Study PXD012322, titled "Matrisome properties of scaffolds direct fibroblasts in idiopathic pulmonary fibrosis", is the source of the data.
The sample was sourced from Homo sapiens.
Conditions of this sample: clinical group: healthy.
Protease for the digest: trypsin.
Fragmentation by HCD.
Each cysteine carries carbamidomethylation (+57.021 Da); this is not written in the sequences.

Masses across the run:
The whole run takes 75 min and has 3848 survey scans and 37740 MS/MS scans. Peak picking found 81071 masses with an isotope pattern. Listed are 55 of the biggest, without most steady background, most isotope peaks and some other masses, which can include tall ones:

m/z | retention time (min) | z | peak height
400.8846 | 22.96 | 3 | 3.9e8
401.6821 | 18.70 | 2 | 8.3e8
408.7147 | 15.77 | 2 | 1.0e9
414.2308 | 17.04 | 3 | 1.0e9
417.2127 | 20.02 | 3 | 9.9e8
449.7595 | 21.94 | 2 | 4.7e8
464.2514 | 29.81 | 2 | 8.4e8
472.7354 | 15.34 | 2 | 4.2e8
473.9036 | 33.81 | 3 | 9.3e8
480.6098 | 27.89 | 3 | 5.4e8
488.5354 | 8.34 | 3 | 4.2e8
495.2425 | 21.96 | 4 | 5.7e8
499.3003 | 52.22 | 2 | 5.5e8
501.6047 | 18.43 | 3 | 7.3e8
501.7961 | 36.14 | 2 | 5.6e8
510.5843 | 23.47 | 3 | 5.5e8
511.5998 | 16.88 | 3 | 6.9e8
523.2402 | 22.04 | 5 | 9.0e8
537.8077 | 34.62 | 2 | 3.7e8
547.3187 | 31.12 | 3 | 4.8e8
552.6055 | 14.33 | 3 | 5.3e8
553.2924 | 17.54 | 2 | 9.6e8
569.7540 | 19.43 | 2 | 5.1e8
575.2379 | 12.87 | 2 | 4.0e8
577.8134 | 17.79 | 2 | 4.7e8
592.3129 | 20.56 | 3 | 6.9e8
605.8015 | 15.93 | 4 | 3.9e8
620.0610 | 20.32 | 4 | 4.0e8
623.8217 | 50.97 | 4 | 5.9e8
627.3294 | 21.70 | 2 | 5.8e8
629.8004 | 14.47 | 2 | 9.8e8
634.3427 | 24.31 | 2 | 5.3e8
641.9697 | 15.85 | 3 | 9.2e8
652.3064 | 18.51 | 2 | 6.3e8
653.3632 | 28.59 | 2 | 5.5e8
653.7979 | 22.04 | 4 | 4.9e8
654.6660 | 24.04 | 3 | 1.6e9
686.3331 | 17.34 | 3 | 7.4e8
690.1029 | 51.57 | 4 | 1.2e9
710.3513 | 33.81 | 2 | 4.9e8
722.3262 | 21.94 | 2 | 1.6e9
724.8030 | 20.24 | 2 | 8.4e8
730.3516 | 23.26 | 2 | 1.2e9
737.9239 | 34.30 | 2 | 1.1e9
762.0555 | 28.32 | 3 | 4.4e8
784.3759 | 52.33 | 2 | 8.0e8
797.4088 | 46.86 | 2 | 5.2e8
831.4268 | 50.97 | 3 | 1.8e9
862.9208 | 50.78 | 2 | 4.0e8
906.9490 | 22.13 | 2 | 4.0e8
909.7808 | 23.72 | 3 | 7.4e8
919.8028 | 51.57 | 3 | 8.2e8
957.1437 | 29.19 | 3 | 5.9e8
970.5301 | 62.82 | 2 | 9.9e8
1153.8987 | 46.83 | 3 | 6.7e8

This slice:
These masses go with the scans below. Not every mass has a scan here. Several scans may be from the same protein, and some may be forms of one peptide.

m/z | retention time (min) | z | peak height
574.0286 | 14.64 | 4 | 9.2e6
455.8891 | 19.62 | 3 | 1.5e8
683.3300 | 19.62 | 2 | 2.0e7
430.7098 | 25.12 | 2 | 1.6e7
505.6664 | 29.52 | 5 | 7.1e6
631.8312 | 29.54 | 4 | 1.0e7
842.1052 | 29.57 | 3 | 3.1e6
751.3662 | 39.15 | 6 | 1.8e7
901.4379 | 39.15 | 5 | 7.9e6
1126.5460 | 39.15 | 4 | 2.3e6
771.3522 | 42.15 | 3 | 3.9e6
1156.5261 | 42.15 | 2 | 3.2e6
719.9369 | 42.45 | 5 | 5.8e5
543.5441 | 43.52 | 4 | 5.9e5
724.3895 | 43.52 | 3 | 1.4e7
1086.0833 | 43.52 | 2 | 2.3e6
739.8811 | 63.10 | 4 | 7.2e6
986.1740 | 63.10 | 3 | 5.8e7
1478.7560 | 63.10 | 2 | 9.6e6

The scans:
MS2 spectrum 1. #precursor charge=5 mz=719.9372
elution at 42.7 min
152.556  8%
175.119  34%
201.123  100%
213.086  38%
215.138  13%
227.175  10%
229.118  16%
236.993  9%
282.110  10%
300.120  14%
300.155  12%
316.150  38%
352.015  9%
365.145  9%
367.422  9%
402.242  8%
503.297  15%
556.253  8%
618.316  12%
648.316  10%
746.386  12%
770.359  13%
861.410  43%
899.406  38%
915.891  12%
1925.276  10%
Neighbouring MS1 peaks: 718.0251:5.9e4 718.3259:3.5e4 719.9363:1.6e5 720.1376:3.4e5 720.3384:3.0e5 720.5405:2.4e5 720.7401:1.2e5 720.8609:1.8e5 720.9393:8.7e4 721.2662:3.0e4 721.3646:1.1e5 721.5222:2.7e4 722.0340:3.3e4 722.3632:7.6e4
Peptide call: DIASTPHELYRN[Deamidated]DYATMLPDSTEIDQDTINR (prob. 70%); or DIASTPHELYRNDYATMLPDSTEIDQDTINR with an M+1 precursor (prob. 20%)
Labelled peaks, assuming the first: {"175.119": "y1", "201.123": "a2", "213.086": "internal PD", "215.138": "internal TI", "229.118": "b2", "282.110": "internal PDS-H2O", "300.120": "internal PDS", "300.155": "b3", "402.242": "y3", "503.297": "y4", "618.316": "y5", "746.386": "y6", "861.410": "y7"}

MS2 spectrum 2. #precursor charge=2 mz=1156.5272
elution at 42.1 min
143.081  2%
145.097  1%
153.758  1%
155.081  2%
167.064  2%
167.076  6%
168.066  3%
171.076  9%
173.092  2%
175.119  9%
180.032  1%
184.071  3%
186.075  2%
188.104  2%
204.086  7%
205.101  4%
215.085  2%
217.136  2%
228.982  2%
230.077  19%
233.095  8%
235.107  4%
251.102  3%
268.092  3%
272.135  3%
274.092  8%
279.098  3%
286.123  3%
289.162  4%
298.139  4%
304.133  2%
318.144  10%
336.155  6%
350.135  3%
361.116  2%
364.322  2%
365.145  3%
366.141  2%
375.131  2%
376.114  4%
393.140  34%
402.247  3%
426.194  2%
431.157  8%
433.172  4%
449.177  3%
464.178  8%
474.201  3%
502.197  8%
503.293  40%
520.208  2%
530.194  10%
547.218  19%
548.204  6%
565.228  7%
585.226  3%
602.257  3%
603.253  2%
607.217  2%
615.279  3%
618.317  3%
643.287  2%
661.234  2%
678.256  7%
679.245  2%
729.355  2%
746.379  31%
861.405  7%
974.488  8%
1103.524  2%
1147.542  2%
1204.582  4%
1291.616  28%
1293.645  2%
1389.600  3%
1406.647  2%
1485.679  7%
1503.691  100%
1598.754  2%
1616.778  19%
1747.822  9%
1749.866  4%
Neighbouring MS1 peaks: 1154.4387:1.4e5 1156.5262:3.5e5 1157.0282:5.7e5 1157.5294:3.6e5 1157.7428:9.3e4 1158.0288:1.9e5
Peptide call: NDYATMLPDSTEIDQDTINR (prob. 99%)
Labelled peaks: {"145.097": "internal AT-CO", "155.081": "internal AT-H2O", "173.092": "internal AT", "175.119": "y1", "205.101": "internal TM-CO", "215.085": "internal TM-H2O", "230.077": "b2", "233.095": "internal TM", "235.107": "internal YA", "251.102": "internal DY-CO", "272.135": "y2-NH3", "279.098": "internal DY", "286.123": "internal ATM-H2O", "289.162": "y2", "304.133": "internal ATM", "318.144": "internal YAT-H2O", "336.155": "internal YAT", "350.135": "internal DYA", "365.145": "a3", "375.131": "b3-H2O", "376.114": "b3-NH3", "393.140": "b3", "402.247": "y3", "464.178": "b4", "503.293": "y4", "547.218": "b5-H2O", "548.204": "b5-NH3", "565.228": "b5", "618.317": "y5", "678.256": "b6-H2O", "679.245": "b6-NH3", "729.355": "y6-NH3", "746.379": "y6", "861.405": "y7", "974.488": "y8", "1103.524": "y9", "1204.582": "y10", "1291.616": "y11", "1406.647": "y12", "1485.679": "y13-H2O", "1503.691": "y13", "1598.754": "y14-H2O", "1616.778": "y14", "1747.822": "y15"}

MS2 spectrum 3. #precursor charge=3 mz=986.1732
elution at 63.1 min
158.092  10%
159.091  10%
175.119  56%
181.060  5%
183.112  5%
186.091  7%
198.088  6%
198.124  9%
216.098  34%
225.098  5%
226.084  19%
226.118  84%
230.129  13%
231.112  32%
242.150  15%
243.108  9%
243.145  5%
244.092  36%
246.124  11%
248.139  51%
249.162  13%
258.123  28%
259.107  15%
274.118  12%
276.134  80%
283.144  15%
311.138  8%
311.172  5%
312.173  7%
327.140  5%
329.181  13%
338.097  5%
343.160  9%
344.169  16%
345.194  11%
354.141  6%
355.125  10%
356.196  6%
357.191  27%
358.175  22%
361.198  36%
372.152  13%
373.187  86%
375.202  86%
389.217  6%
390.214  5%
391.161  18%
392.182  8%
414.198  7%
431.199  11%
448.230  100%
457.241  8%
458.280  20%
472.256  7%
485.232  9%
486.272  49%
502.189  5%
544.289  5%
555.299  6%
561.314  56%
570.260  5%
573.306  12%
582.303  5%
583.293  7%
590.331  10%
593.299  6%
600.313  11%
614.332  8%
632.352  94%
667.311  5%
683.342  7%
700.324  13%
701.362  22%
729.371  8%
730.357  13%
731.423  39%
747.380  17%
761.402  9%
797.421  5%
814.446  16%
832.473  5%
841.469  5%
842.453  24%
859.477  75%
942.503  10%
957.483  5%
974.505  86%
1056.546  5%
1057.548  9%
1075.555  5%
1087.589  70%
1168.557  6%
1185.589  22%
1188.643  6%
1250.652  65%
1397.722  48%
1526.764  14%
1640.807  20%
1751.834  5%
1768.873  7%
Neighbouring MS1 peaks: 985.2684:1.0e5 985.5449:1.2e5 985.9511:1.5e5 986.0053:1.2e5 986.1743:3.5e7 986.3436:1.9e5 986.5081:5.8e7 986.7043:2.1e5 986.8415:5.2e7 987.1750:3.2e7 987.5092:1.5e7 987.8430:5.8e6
Peptide call: QFVPQFISQLQNEFYLDQVALSWR (prob. 99%)
Labelled peaks: {"158.092": "y1-NH3", "159.091": "immonium W", "175.119": "y1", "198.088": "internal SQ-H2O", "198.124": "internal PQ-CO", "216.098": "internal SQ", "226.084": "internal NE-H2O", "226.118": "internal PQ", "242.150": "internal QL", "243.108": "internal QN", "244.092": "internal NE", "246.124": "internal SW-CO", "248.139": "a2", "258.123": "b2-H2O", "259.107": "b2-NH3", "274.118": "internal SW", "276.134": "b2", "283.144": "internal FY-CO", "311.138": "internal FY", "311.172": "internal ISQ-H2O", "329.181": "internal ISQ", "343.160": "internal DQV", "344.169": "y2-NH3", "354.141": "internal QNE-H2O", "357.191": "b3-H2O", "358.175": "b3-NH3", "361.198": "y2", "372.152": "internal QNE", "373.187": "internal PQF", "375.202": "b3", "389.217": "internal QFI", "391.161": "internal NEF", "392.182": "internal YLD", "414.198": "internal DQVA", "431.199": "y3-NH3", "448.230": "y3", "457.241": "internal SQLQ", "472.256": "b4", "485.232": "internal LQNE", "486.272": "internal PQFI", "561.314": "y4", "573.306": "internal PQFIS", "582.303": "b5-H2O", "600.313": "b5", "632.352": "y5", "701.362": "internal PQFISQ", "729.371": "b6-H2O", "730.357": "b6-NH3", "731.423": "y6", "747.380": "b6", "841.469": "y7-H2O", "842.453": "b7-H2O", "859.477": "y7", "957.483": "y8-NH3", "974.505": "y8", "1057.548": "b9-H2O", "1075.555": "b9", "1087.589": "y9", "1188.643": "b10", "1250.652": "y10", "1397.722": "y11", "1526.764": "y12", "1640.807": "y13", "1751.834": "y14-NH3", "1768.873": "y14"}

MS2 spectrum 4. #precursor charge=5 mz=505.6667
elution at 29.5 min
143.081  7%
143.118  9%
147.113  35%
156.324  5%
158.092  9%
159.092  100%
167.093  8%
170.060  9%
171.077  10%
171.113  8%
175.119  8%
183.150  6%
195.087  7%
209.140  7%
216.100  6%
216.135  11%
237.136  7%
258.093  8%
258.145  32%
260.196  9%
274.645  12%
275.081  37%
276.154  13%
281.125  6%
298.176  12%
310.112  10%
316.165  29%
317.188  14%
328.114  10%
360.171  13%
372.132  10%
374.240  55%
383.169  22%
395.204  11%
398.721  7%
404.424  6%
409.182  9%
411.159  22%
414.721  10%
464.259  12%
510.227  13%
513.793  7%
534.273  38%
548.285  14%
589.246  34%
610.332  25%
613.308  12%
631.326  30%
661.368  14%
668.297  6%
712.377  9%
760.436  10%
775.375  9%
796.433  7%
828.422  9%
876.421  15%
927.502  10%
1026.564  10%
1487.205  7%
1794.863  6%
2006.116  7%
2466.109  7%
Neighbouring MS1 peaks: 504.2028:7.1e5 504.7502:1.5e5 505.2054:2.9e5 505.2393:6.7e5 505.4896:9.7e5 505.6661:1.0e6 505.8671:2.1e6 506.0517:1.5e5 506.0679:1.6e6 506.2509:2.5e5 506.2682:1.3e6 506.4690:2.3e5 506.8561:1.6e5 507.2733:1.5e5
Peptide call: SKGTVHFAVVITDGHVTGSPCGGIK (prob. 99%)
Labelled peaks: {"147.113": "y1", "216.135": "b2", "237.136": "b5^2", "258.145": "internal GTV", "260.196": "y2", "275.081": "internal CGG", "310.112": "internal DGH", "316.165": "y6^2", "372.132": "internal PCGG", "374.240": "y4", "395.204": "internal GTVH", "409.182": "internal DGHV", "411.159": "internal TDGH", "414.721": "b8^2", "464.259": "b9^2", "513.793": "b10^2", "534.273": "y5", "610.332": "b6", "631.326": "y6", "775.375": "y8", "828.422": "b8", "876.421": "y9", "927.502": "b9", "1026.564": "b10"}

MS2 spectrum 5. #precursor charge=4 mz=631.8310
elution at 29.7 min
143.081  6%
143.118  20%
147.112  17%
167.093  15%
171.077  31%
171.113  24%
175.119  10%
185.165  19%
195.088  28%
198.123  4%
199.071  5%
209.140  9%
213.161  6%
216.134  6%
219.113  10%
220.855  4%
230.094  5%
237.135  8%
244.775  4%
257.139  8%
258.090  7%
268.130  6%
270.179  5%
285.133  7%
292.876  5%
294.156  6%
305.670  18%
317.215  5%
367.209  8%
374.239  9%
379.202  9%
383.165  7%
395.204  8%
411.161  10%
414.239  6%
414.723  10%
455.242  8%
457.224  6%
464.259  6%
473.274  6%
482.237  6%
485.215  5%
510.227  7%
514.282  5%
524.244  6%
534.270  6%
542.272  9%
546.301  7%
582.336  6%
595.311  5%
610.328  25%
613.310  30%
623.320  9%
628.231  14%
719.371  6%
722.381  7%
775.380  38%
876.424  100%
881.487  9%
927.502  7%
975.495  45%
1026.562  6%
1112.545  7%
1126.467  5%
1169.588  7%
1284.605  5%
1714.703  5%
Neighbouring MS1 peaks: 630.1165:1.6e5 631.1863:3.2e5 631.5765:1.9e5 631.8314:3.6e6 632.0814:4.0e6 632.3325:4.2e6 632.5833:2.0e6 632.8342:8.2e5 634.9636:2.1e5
The same neutral mass as scan 4, at another charge and at about the same time. Shared peaks include scan 4's b9, b9^2, b10, y1, y4, y5, y8 and y9.
Peptide call: SKGTVHFAVVITDGHVTGSPCGGIK (prob. 99%)
Labelled peaks: {"143.118": "internal AV-CO", "147.112": "y1", "167.093": "internal GH-CO", "171.113": "internal AV", "185.165": "internal VI-CO", "195.088": "internal GH", "198.123": "b2-H2O", "209.140": "internal VH-CO", "213.161": "internal VI", "216.134": "b2", "219.113": "internal FA", "230.094": "internal PC-CO", "237.135": "internal VH", "257.139": "internal HF-CO", "258.090": "internal PC", "270.179": "internal AVV", "285.133": "internal HF", "294.156": "internal GHV", "305.670": "b6^2", "317.215": "y3", "374.239": "y4", "379.202": "b7^2", "395.204": "internal GTVH", "411.161": "internal TDGH", "414.239": "b12^3", "414.723": "b8^2", "455.242": "b9-H2O^2", "464.259": "b9^2", "473.274": "b5", "485.215": "internal PCGGI", "534.270": "y5", "582.336": "a6", "610.328": "b6", "775.380": "y8", "876.424": "y9", "927.502": "b9", "975.495": "y10", "1026.562": "b10", "1112.545": "y11", "1169.588": "y12", "1284.605": "y13"}

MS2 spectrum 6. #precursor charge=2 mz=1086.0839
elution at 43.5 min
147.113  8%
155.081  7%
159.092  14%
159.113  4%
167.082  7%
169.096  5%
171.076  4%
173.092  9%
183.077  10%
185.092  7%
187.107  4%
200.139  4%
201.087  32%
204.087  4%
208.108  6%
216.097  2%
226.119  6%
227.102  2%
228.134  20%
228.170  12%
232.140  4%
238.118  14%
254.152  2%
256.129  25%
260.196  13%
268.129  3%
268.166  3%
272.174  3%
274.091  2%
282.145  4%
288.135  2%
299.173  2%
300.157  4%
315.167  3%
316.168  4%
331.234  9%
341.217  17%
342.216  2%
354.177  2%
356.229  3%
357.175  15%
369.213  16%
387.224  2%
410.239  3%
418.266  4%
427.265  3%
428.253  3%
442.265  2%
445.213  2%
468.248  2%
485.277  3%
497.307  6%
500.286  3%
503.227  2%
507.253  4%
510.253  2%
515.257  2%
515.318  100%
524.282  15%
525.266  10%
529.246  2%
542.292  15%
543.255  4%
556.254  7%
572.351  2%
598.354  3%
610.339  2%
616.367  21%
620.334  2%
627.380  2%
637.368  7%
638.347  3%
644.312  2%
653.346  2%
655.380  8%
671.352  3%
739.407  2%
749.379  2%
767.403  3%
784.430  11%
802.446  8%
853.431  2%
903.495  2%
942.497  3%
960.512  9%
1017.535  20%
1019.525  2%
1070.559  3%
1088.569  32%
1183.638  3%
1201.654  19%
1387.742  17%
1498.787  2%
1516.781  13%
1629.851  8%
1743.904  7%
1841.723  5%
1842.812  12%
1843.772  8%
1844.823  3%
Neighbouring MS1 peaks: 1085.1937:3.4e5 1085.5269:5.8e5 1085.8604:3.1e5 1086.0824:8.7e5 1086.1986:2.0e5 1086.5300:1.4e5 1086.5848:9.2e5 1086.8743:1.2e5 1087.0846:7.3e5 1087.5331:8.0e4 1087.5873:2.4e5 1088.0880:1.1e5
Peptide call: EAVKNLEWIAGGTWTPSALK (prob. 99%)
Labelled peaks: {"147.113": "y1", "159.092": "immonium W", "167.082": "internal PS-H2O", "173.092": "a2", "183.077": "b2-H2O", "185.092": "internal PS", "200.139": "internal NL-CO", "201.087": "b2", "216.097": "internal GGT", "228.134": "internal NL", "228.170": "internal VK", "238.118": "internal PSA-H2O", "256.129": "internal PSA", "260.196": "y2", "282.145": "b3-H2O", "288.135": "internal TW", "299.173": "internal IAGG", "300.157": "b3", "331.234": "y3", "342.216": "internal VKN", "356.229": "internal KNL", "357.175": "internal NLE", "369.213": "internal PSAL", "410.239": "b4-H2O", "418.266": "y4", "428.253": "b4", "497.307": "y5-H2O", "515.318": "y5", "524.282": "b5-H2O", "525.266": "b5-NH3", "542.292": "b5", "543.255": "internal NLEW", "598.354": "y6-H2O", "616.367": "y6", "627.380": "a6", "637.368": "b6-H2O", "638.347": "b6-NH3", "655.380": "b6", "767.403": "b7-NH3", "784.430": "b7", "802.446": "y7", "903.495": "y8", "942.497": "y9-H2O", "960.512": "y9", "1017.535": "y10", "1070.559": "y11-H2O", "1088.569": "y11", "1183.638": "y12-H2O", "1201.654": "y12", "1387.742": "y13", "1498.787": "y14-H2O", "1516.781": "y14", "1629.851": "y15", "1743.904": "y16"}

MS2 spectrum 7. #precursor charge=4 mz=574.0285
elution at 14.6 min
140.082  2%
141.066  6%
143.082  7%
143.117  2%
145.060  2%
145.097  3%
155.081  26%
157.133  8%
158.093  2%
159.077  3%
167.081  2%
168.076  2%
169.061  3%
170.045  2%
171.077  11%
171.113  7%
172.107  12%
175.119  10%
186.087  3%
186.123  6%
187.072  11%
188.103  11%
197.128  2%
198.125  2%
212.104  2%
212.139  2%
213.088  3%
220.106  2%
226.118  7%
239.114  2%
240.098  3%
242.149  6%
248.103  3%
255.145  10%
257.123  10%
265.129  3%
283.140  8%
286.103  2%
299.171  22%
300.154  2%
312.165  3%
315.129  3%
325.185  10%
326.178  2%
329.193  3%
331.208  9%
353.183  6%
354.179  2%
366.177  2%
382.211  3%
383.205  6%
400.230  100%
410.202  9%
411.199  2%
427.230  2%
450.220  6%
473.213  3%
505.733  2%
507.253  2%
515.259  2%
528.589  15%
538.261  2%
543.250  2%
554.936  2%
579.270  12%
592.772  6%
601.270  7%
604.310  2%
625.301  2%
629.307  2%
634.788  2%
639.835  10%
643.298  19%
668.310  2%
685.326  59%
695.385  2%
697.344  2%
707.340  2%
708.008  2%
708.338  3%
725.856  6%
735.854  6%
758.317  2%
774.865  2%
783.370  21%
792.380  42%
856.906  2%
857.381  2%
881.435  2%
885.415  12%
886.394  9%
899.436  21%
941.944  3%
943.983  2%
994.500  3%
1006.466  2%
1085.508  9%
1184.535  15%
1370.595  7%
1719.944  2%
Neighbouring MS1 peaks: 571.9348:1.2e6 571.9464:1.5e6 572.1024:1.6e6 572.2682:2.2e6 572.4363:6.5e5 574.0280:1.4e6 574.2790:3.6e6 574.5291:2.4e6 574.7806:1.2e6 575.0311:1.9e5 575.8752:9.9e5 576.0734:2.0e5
Peptide call: GPQGALGEP[Oxidation]GKQGSRGDP[Oxidation]GDAGPR (prob. 75%)
Labelled peaks: {"143.082": "internal P[Oxidation]G-CO", "143.117": "internal LG-CO", "145.060": "internal GS", "155.081": "b2", "158.093": "y1-NH3", "159.077": "internal GE-CO", "169.061": "internal GE-H2O", "171.077": "internal P[Oxidation]G", "171.113": "internal LG", "175.119": "y1", "186.087": "internal QG", "186.123": "internal GK", "187.072": "internal GE", "198.125": "internal PQ-CO", "226.118": "internal PQ", "242.149": "internal GAL", "255.145": "a3", "257.123": "internal QGA", "265.129": "b3-H2O", "283.140": "b3", "286.103": "internal GDP[Oxidation]", "299.171": "internal P[Oxidation]GK", "300.154": "internal LGE", "312.165": "y3-NH3", "329.193": "y3", "354.179": "internal PQGA", "383.205": "y4-NH3", "400.230": "y4", "411.199": "b5", "427.230": "internal P[Oxidation]GKQ", "507.253": "b6-NH3", "515.259": "y5", "528.589": "y16^3", "579.270": "y12^2", "634.788": "y13-NH3^2", "643.298": "y13^2", "685.326": "y7", "707.340": "y14^2", "735.854": "y15^2", "783.370": "y16-H2O^2", "792.380": "y16^2", "856.906": "y17^2", "857.381": "y9", "885.415": "y18^2", "941.944": "y19^2"}

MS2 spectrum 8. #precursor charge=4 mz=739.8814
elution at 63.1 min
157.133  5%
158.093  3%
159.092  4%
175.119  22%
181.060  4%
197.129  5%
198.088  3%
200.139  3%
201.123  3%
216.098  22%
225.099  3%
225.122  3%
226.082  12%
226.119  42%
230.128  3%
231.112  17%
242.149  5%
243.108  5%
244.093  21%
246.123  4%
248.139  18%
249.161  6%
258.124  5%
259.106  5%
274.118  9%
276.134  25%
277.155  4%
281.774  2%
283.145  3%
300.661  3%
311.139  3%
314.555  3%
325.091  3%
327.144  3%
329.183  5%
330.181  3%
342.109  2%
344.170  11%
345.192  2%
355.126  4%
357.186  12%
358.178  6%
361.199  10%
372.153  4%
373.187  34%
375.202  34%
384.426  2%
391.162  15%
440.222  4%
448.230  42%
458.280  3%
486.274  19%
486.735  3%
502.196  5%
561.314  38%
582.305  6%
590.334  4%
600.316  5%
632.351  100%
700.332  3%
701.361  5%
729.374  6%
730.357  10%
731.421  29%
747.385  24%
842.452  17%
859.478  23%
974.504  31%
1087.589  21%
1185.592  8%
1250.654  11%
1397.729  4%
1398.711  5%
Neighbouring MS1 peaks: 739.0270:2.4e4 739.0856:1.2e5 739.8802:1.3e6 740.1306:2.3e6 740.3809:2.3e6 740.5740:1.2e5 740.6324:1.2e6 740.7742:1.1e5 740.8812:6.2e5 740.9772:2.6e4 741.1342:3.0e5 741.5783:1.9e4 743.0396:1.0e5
The same neutral mass as scan 3, in a different charge state and at about the same time. Shared peaks include scan 3's y4, y5, y6, y7, y8, y9, y10 and y11.
Peptide call: QFVPQFISQLQNEFYLDQVALSWR (prob. 99%)
Labelled peaks: {"158.093": "y1-NH3", "159.092": "immonium W", "175.119": "y1", "197.129": "internal VP", "198.088": "internal SQ-H2O", "201.123": "internal IS", "216.098": "internal SQ", "226.082": "internal NE-H2O", "226.119": "internal PQ", "242.149": "internal QL", "243.108": "internal QN", "244.093": "internal NE", "246.123": "internal SW-CO", "248.139": "a2", "249.161": "internal YL-CO", "258.124": "b2-H2O", "259.106": "b2-NH3", "274.118": "internal SW", "276.134": "b2", "277.155": "internal YL", "283.145": "internal FY-CO", "311.139": "internal FY", "329.183": "internal ISQ", "344.170": "y2-NH3", "358.178": "b3-NH3", "361.199": "y2", "372.153": "internal QNE", "373.187": "internal PQF", "375.202": "b3", "391.162": "internal NEF", "448.230": "y3", "486.274": "internal PQFI", "561.314": "y4", "582.305": "b5-H2O", "600.316": "b5", "632.351": "y5", "701.361": "internal PQFISQ", "729.374": "b6-H2O", "730.357": "b6-NH3", "731.421": "y6", "747.385": "b6", "842.452": "b7-H2O", "859.478": "y7", "974.504": "y8", "1087.589": "y9", "1250.654": "y10", "1397.729": "y11"}

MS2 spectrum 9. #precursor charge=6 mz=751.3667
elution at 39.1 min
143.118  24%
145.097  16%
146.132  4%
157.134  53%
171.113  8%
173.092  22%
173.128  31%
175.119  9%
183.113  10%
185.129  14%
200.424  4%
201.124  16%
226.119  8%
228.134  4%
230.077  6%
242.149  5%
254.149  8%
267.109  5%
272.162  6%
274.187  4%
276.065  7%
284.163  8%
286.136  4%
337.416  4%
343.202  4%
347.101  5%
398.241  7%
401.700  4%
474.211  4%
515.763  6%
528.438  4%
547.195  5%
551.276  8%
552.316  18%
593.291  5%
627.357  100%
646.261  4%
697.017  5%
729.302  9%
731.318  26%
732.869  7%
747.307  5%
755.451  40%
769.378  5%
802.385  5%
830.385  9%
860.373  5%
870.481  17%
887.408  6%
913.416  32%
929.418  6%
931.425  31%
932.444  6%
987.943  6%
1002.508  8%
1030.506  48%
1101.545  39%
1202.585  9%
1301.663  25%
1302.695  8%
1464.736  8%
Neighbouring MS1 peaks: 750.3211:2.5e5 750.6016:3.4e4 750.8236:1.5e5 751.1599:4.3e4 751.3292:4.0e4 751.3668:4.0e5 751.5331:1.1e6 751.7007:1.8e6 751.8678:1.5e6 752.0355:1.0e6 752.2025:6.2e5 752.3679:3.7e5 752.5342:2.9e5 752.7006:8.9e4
Peptide call: ALCDRDVTVTAIGIGDMFHEKHESENLYSIACDKPQQVR (prob. 90%)
Labelled peaks: {"143.118": "internal IG-CO", "145.097": "internal TA-CO", "157.134": "a2", "171.113": "internal IG", "173.092": "internal TA", "173.128": "internal VT-CO", "175.119": "y1", "183.113": "internal VT-H2O", "185.129": "b2", "201.124": "internal VT", "226.119": "internal PQ", "228.134": "internal NL", "242.149": "internal AIG", "254.149": "internal VTA-H2O", "267.109": "internal HE", "272.162": "internal VTA", "274.187": "y2", "276.065": "internal CD", "347.101": "internal ACD", "515.763": "y8^2", "547.195": "internal CDRD", "551.276": "y9^2", "593.291": "b11-NH3^2", "627.357": "y5", "731.318": "b6", "732.869": "y12^2", "755.451": "y6", "802.385": "a7", "830.385": "b7", "870.481": "y7", "913.416": "b8-H2O", "931.425": "b8", "1002.508": "a9", "1030.506": "b9", "1101.545": "y9", "1202.585": "b11", "1301.663": "y11", "1464.736": "y12"}

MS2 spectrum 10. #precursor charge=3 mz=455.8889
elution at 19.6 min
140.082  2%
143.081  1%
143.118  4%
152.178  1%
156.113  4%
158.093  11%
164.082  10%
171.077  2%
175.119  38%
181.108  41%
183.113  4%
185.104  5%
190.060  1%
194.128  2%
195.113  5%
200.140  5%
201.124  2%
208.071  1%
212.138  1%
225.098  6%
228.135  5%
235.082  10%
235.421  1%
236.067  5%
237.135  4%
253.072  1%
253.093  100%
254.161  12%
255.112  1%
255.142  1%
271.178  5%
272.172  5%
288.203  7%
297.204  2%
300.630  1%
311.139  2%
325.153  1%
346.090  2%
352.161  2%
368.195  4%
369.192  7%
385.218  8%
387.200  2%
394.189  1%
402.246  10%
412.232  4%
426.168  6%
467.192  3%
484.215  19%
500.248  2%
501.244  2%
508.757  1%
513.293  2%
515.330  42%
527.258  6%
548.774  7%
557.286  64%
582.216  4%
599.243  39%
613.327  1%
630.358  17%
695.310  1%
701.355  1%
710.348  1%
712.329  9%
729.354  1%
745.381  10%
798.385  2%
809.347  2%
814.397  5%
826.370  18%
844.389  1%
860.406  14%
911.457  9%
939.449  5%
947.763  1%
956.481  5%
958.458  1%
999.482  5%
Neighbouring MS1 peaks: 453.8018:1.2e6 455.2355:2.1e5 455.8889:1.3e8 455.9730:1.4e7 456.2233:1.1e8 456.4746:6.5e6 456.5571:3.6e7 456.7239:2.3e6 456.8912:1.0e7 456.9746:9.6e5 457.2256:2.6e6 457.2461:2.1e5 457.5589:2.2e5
Peptide call: HDPRDDDLNLR (prob. 99%)
Labelled peaks: {"158.093": "y1-NH3", "175.119": "y1", "200.140": "internal LN-CO", "225.098": "a2", "228.135": "internal LN", "235.082": "b2-H2O", "253.093": "b2", "254.161": "internal PR", "271.178": "y2-NH3", "288.203": "y2", "311.139": "b5^2", "346.090": "internal DDD", "385.218": "y3-NH3", "402.246": "y3", "426.168": "b7^2", "484.215": "internal DPRD", "500.248": "y8-NH3^2", "508.757": "y8^2", "515.330": "y4", "548.774": "y9-NH3^2", "557.286": "y9^2", "599.243": "internal PRDDD", "613.327": "y5-NH3", "630.358": "y5", "712.329": "internal PRDDDL", "745.381": "y6", "860.406": "y7", "999.482": "y8-NH3"}

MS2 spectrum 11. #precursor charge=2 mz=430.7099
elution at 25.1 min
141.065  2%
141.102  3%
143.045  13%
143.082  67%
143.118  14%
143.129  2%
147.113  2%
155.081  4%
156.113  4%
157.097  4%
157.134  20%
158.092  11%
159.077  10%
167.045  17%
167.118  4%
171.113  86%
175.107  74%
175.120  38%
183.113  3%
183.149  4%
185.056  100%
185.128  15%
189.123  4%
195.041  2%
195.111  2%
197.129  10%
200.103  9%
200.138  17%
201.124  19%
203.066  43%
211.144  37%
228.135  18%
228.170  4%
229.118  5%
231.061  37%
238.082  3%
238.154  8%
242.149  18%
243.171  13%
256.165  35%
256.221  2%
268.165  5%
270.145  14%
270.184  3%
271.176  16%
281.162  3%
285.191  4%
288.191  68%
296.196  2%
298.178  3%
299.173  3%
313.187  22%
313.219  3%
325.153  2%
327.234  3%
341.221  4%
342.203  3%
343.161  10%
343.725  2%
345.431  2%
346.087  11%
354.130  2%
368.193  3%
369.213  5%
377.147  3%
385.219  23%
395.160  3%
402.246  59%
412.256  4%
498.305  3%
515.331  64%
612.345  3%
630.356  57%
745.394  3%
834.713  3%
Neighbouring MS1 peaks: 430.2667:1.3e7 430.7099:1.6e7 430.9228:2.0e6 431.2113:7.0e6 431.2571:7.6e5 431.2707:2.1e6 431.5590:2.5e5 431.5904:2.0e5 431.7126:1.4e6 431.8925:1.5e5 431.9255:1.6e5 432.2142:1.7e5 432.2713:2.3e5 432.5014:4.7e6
Against scan 10, this peptide measures about 505.24 Da lighter. Shared peaks include scan 10's y1, y3, y4, y5 and y6.
Peptide call: DDDLNLR (prob. 75%)
Labelled peaks: {"158.092": "y1-NH3", "175.120": "y1", "203.066": "a2", "231.061": "b2", "271.176": "y2-NH3", "341.221": "internal LNL", "343.161": "internal DLN", "346.087": "b3", "385.219": "y3-NH3", "402.246": "y3", "498.305": "y4-NH3", "515.331": "y4", "612.345": "y5-H2O", "630.356": "y5", "745.394": "y6"}

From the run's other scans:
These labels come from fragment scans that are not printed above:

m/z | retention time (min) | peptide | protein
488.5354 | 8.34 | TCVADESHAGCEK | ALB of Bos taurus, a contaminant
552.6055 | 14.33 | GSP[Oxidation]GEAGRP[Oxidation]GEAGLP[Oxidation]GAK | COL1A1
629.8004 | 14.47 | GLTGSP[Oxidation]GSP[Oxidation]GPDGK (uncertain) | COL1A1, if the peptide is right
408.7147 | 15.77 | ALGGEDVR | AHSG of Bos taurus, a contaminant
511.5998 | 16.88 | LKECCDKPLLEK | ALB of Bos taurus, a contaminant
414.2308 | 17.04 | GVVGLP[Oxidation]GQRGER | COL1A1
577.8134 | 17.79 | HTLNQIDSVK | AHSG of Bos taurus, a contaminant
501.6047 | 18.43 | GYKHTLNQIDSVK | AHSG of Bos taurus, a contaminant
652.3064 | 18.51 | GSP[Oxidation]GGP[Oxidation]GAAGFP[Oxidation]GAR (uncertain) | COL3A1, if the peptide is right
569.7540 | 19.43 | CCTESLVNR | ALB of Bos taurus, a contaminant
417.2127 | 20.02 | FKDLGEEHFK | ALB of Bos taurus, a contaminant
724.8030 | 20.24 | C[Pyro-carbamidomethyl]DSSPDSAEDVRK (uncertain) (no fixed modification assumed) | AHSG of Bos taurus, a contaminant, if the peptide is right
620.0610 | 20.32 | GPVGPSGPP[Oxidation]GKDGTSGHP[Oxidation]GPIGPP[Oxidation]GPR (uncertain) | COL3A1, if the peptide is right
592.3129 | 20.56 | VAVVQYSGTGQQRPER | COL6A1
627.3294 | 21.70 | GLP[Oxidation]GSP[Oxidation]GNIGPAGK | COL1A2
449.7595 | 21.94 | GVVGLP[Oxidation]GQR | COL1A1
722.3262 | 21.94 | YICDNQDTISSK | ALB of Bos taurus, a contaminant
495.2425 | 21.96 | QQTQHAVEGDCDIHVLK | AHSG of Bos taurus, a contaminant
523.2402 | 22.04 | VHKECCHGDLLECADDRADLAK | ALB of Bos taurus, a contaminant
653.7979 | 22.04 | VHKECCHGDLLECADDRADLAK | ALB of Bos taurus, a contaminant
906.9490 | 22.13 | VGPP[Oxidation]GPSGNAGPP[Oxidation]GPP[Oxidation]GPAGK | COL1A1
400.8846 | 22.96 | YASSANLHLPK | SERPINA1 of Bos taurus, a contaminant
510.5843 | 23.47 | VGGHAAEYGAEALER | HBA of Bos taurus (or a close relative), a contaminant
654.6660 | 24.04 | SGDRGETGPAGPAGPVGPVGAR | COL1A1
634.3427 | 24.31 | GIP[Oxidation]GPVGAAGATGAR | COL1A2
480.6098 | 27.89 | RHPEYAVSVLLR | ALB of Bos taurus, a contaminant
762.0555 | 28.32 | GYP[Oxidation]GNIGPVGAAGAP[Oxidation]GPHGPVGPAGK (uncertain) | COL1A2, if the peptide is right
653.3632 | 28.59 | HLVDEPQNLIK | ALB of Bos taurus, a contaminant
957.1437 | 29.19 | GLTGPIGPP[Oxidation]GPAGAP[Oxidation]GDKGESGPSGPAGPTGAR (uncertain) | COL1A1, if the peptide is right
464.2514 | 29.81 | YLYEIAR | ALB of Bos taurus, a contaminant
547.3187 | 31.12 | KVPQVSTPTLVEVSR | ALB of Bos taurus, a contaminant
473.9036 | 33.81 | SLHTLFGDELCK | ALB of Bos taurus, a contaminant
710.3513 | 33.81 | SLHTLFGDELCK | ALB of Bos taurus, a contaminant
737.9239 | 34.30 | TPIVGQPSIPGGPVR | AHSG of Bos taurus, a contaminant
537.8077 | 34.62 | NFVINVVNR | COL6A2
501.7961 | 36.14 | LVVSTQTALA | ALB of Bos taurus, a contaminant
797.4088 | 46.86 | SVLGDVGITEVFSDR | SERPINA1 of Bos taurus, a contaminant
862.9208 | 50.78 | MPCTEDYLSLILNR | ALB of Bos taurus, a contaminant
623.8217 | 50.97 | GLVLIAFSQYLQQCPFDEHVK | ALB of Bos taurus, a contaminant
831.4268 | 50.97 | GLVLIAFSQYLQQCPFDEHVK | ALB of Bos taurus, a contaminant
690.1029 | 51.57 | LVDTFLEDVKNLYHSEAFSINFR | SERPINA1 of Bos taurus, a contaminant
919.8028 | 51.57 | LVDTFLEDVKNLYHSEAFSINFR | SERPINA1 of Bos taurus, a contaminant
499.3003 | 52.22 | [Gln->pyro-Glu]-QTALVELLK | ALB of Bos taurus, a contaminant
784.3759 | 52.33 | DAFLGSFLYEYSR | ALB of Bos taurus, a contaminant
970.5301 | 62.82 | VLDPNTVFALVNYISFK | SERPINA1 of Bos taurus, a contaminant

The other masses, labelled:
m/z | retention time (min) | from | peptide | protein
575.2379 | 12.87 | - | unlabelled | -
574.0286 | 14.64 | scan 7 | GPQGALGEP[Oxidation]GKQGSRGDP[Oxidation]GDAGPR (uncertain) | COL6A2, if the peptide is right
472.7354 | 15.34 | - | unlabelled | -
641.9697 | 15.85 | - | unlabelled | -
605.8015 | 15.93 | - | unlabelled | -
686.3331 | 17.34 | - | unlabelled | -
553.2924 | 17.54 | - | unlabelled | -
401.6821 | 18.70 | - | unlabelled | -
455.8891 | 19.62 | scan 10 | HDPRDDDLNLR | COL6A2
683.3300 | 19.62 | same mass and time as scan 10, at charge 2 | HDPRDDDLNLR | COL6A2
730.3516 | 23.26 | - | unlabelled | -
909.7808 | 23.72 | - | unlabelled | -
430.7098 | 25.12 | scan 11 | DDDLNLR (uncertain) | COL6A2, if the peptide is right
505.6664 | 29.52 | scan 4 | SKGTVHFAVVITDGHVTGSPCGGIK | COL6A2
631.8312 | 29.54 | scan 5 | SKGTVHFAVVITDGHVTGSPCGGIK | COL6A2
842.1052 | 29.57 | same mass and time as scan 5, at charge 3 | SKGTVHFAVVITDGHVTGSPCGGIK | COL6A2
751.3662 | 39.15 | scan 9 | ALCDRDVTVTAIGIGDMFHEKHESENLYSIACDKPQQVR | COL6A2
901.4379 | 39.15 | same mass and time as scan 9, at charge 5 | ALCDRDVTVTAIGIGDMFHEKHESENLYSIACDKPQQVR | COL6A2
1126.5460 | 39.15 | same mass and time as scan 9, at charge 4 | ALCDRDVTVTAIGIGDMFHEKHESENLYSIACDKPQQVR | COL6A2
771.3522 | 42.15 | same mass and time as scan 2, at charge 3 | NDYATMLPDSTEIDQDTINR | COL6A2
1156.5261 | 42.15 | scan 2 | NDYATMLPDSTEIDQDTINR | COL6A2
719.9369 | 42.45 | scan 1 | DIASTPHELYRN[Deamidated]DYATMLPDSTEIDQDTINR (uncertain) | COL6A2
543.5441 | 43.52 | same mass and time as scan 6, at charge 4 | EAVKNLEWIAGGTWTPSALK | COL6A2
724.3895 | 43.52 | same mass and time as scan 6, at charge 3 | EAVKNLEWIAGGTWTPSALK | COL6A2
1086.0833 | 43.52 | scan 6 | EAVKNLEWIAGGTWTPSALK | COL6A2
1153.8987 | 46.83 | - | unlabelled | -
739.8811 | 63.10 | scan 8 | QFVPQFISQLQNEFYLDQVALSWR | COL6A2
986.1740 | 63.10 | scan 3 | QFVPQFISQLQNEFYLDQVALSWR | COL6A2
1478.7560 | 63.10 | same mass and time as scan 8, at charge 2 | QFVPQFISQLQNEFYLDQVALSWR | COL6A2

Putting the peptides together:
- Scans 1, 2, 3, 4, 5, 6, 8, 9 and 10: 7 peptides of Collagen alpha-2(VI) chain (COL6A2, P12110). These scans cover residues 72-95, 150-174, 203-233, 689-708 and 735-784 of its 1019 residues. Scans 7 and 11 may belong here too.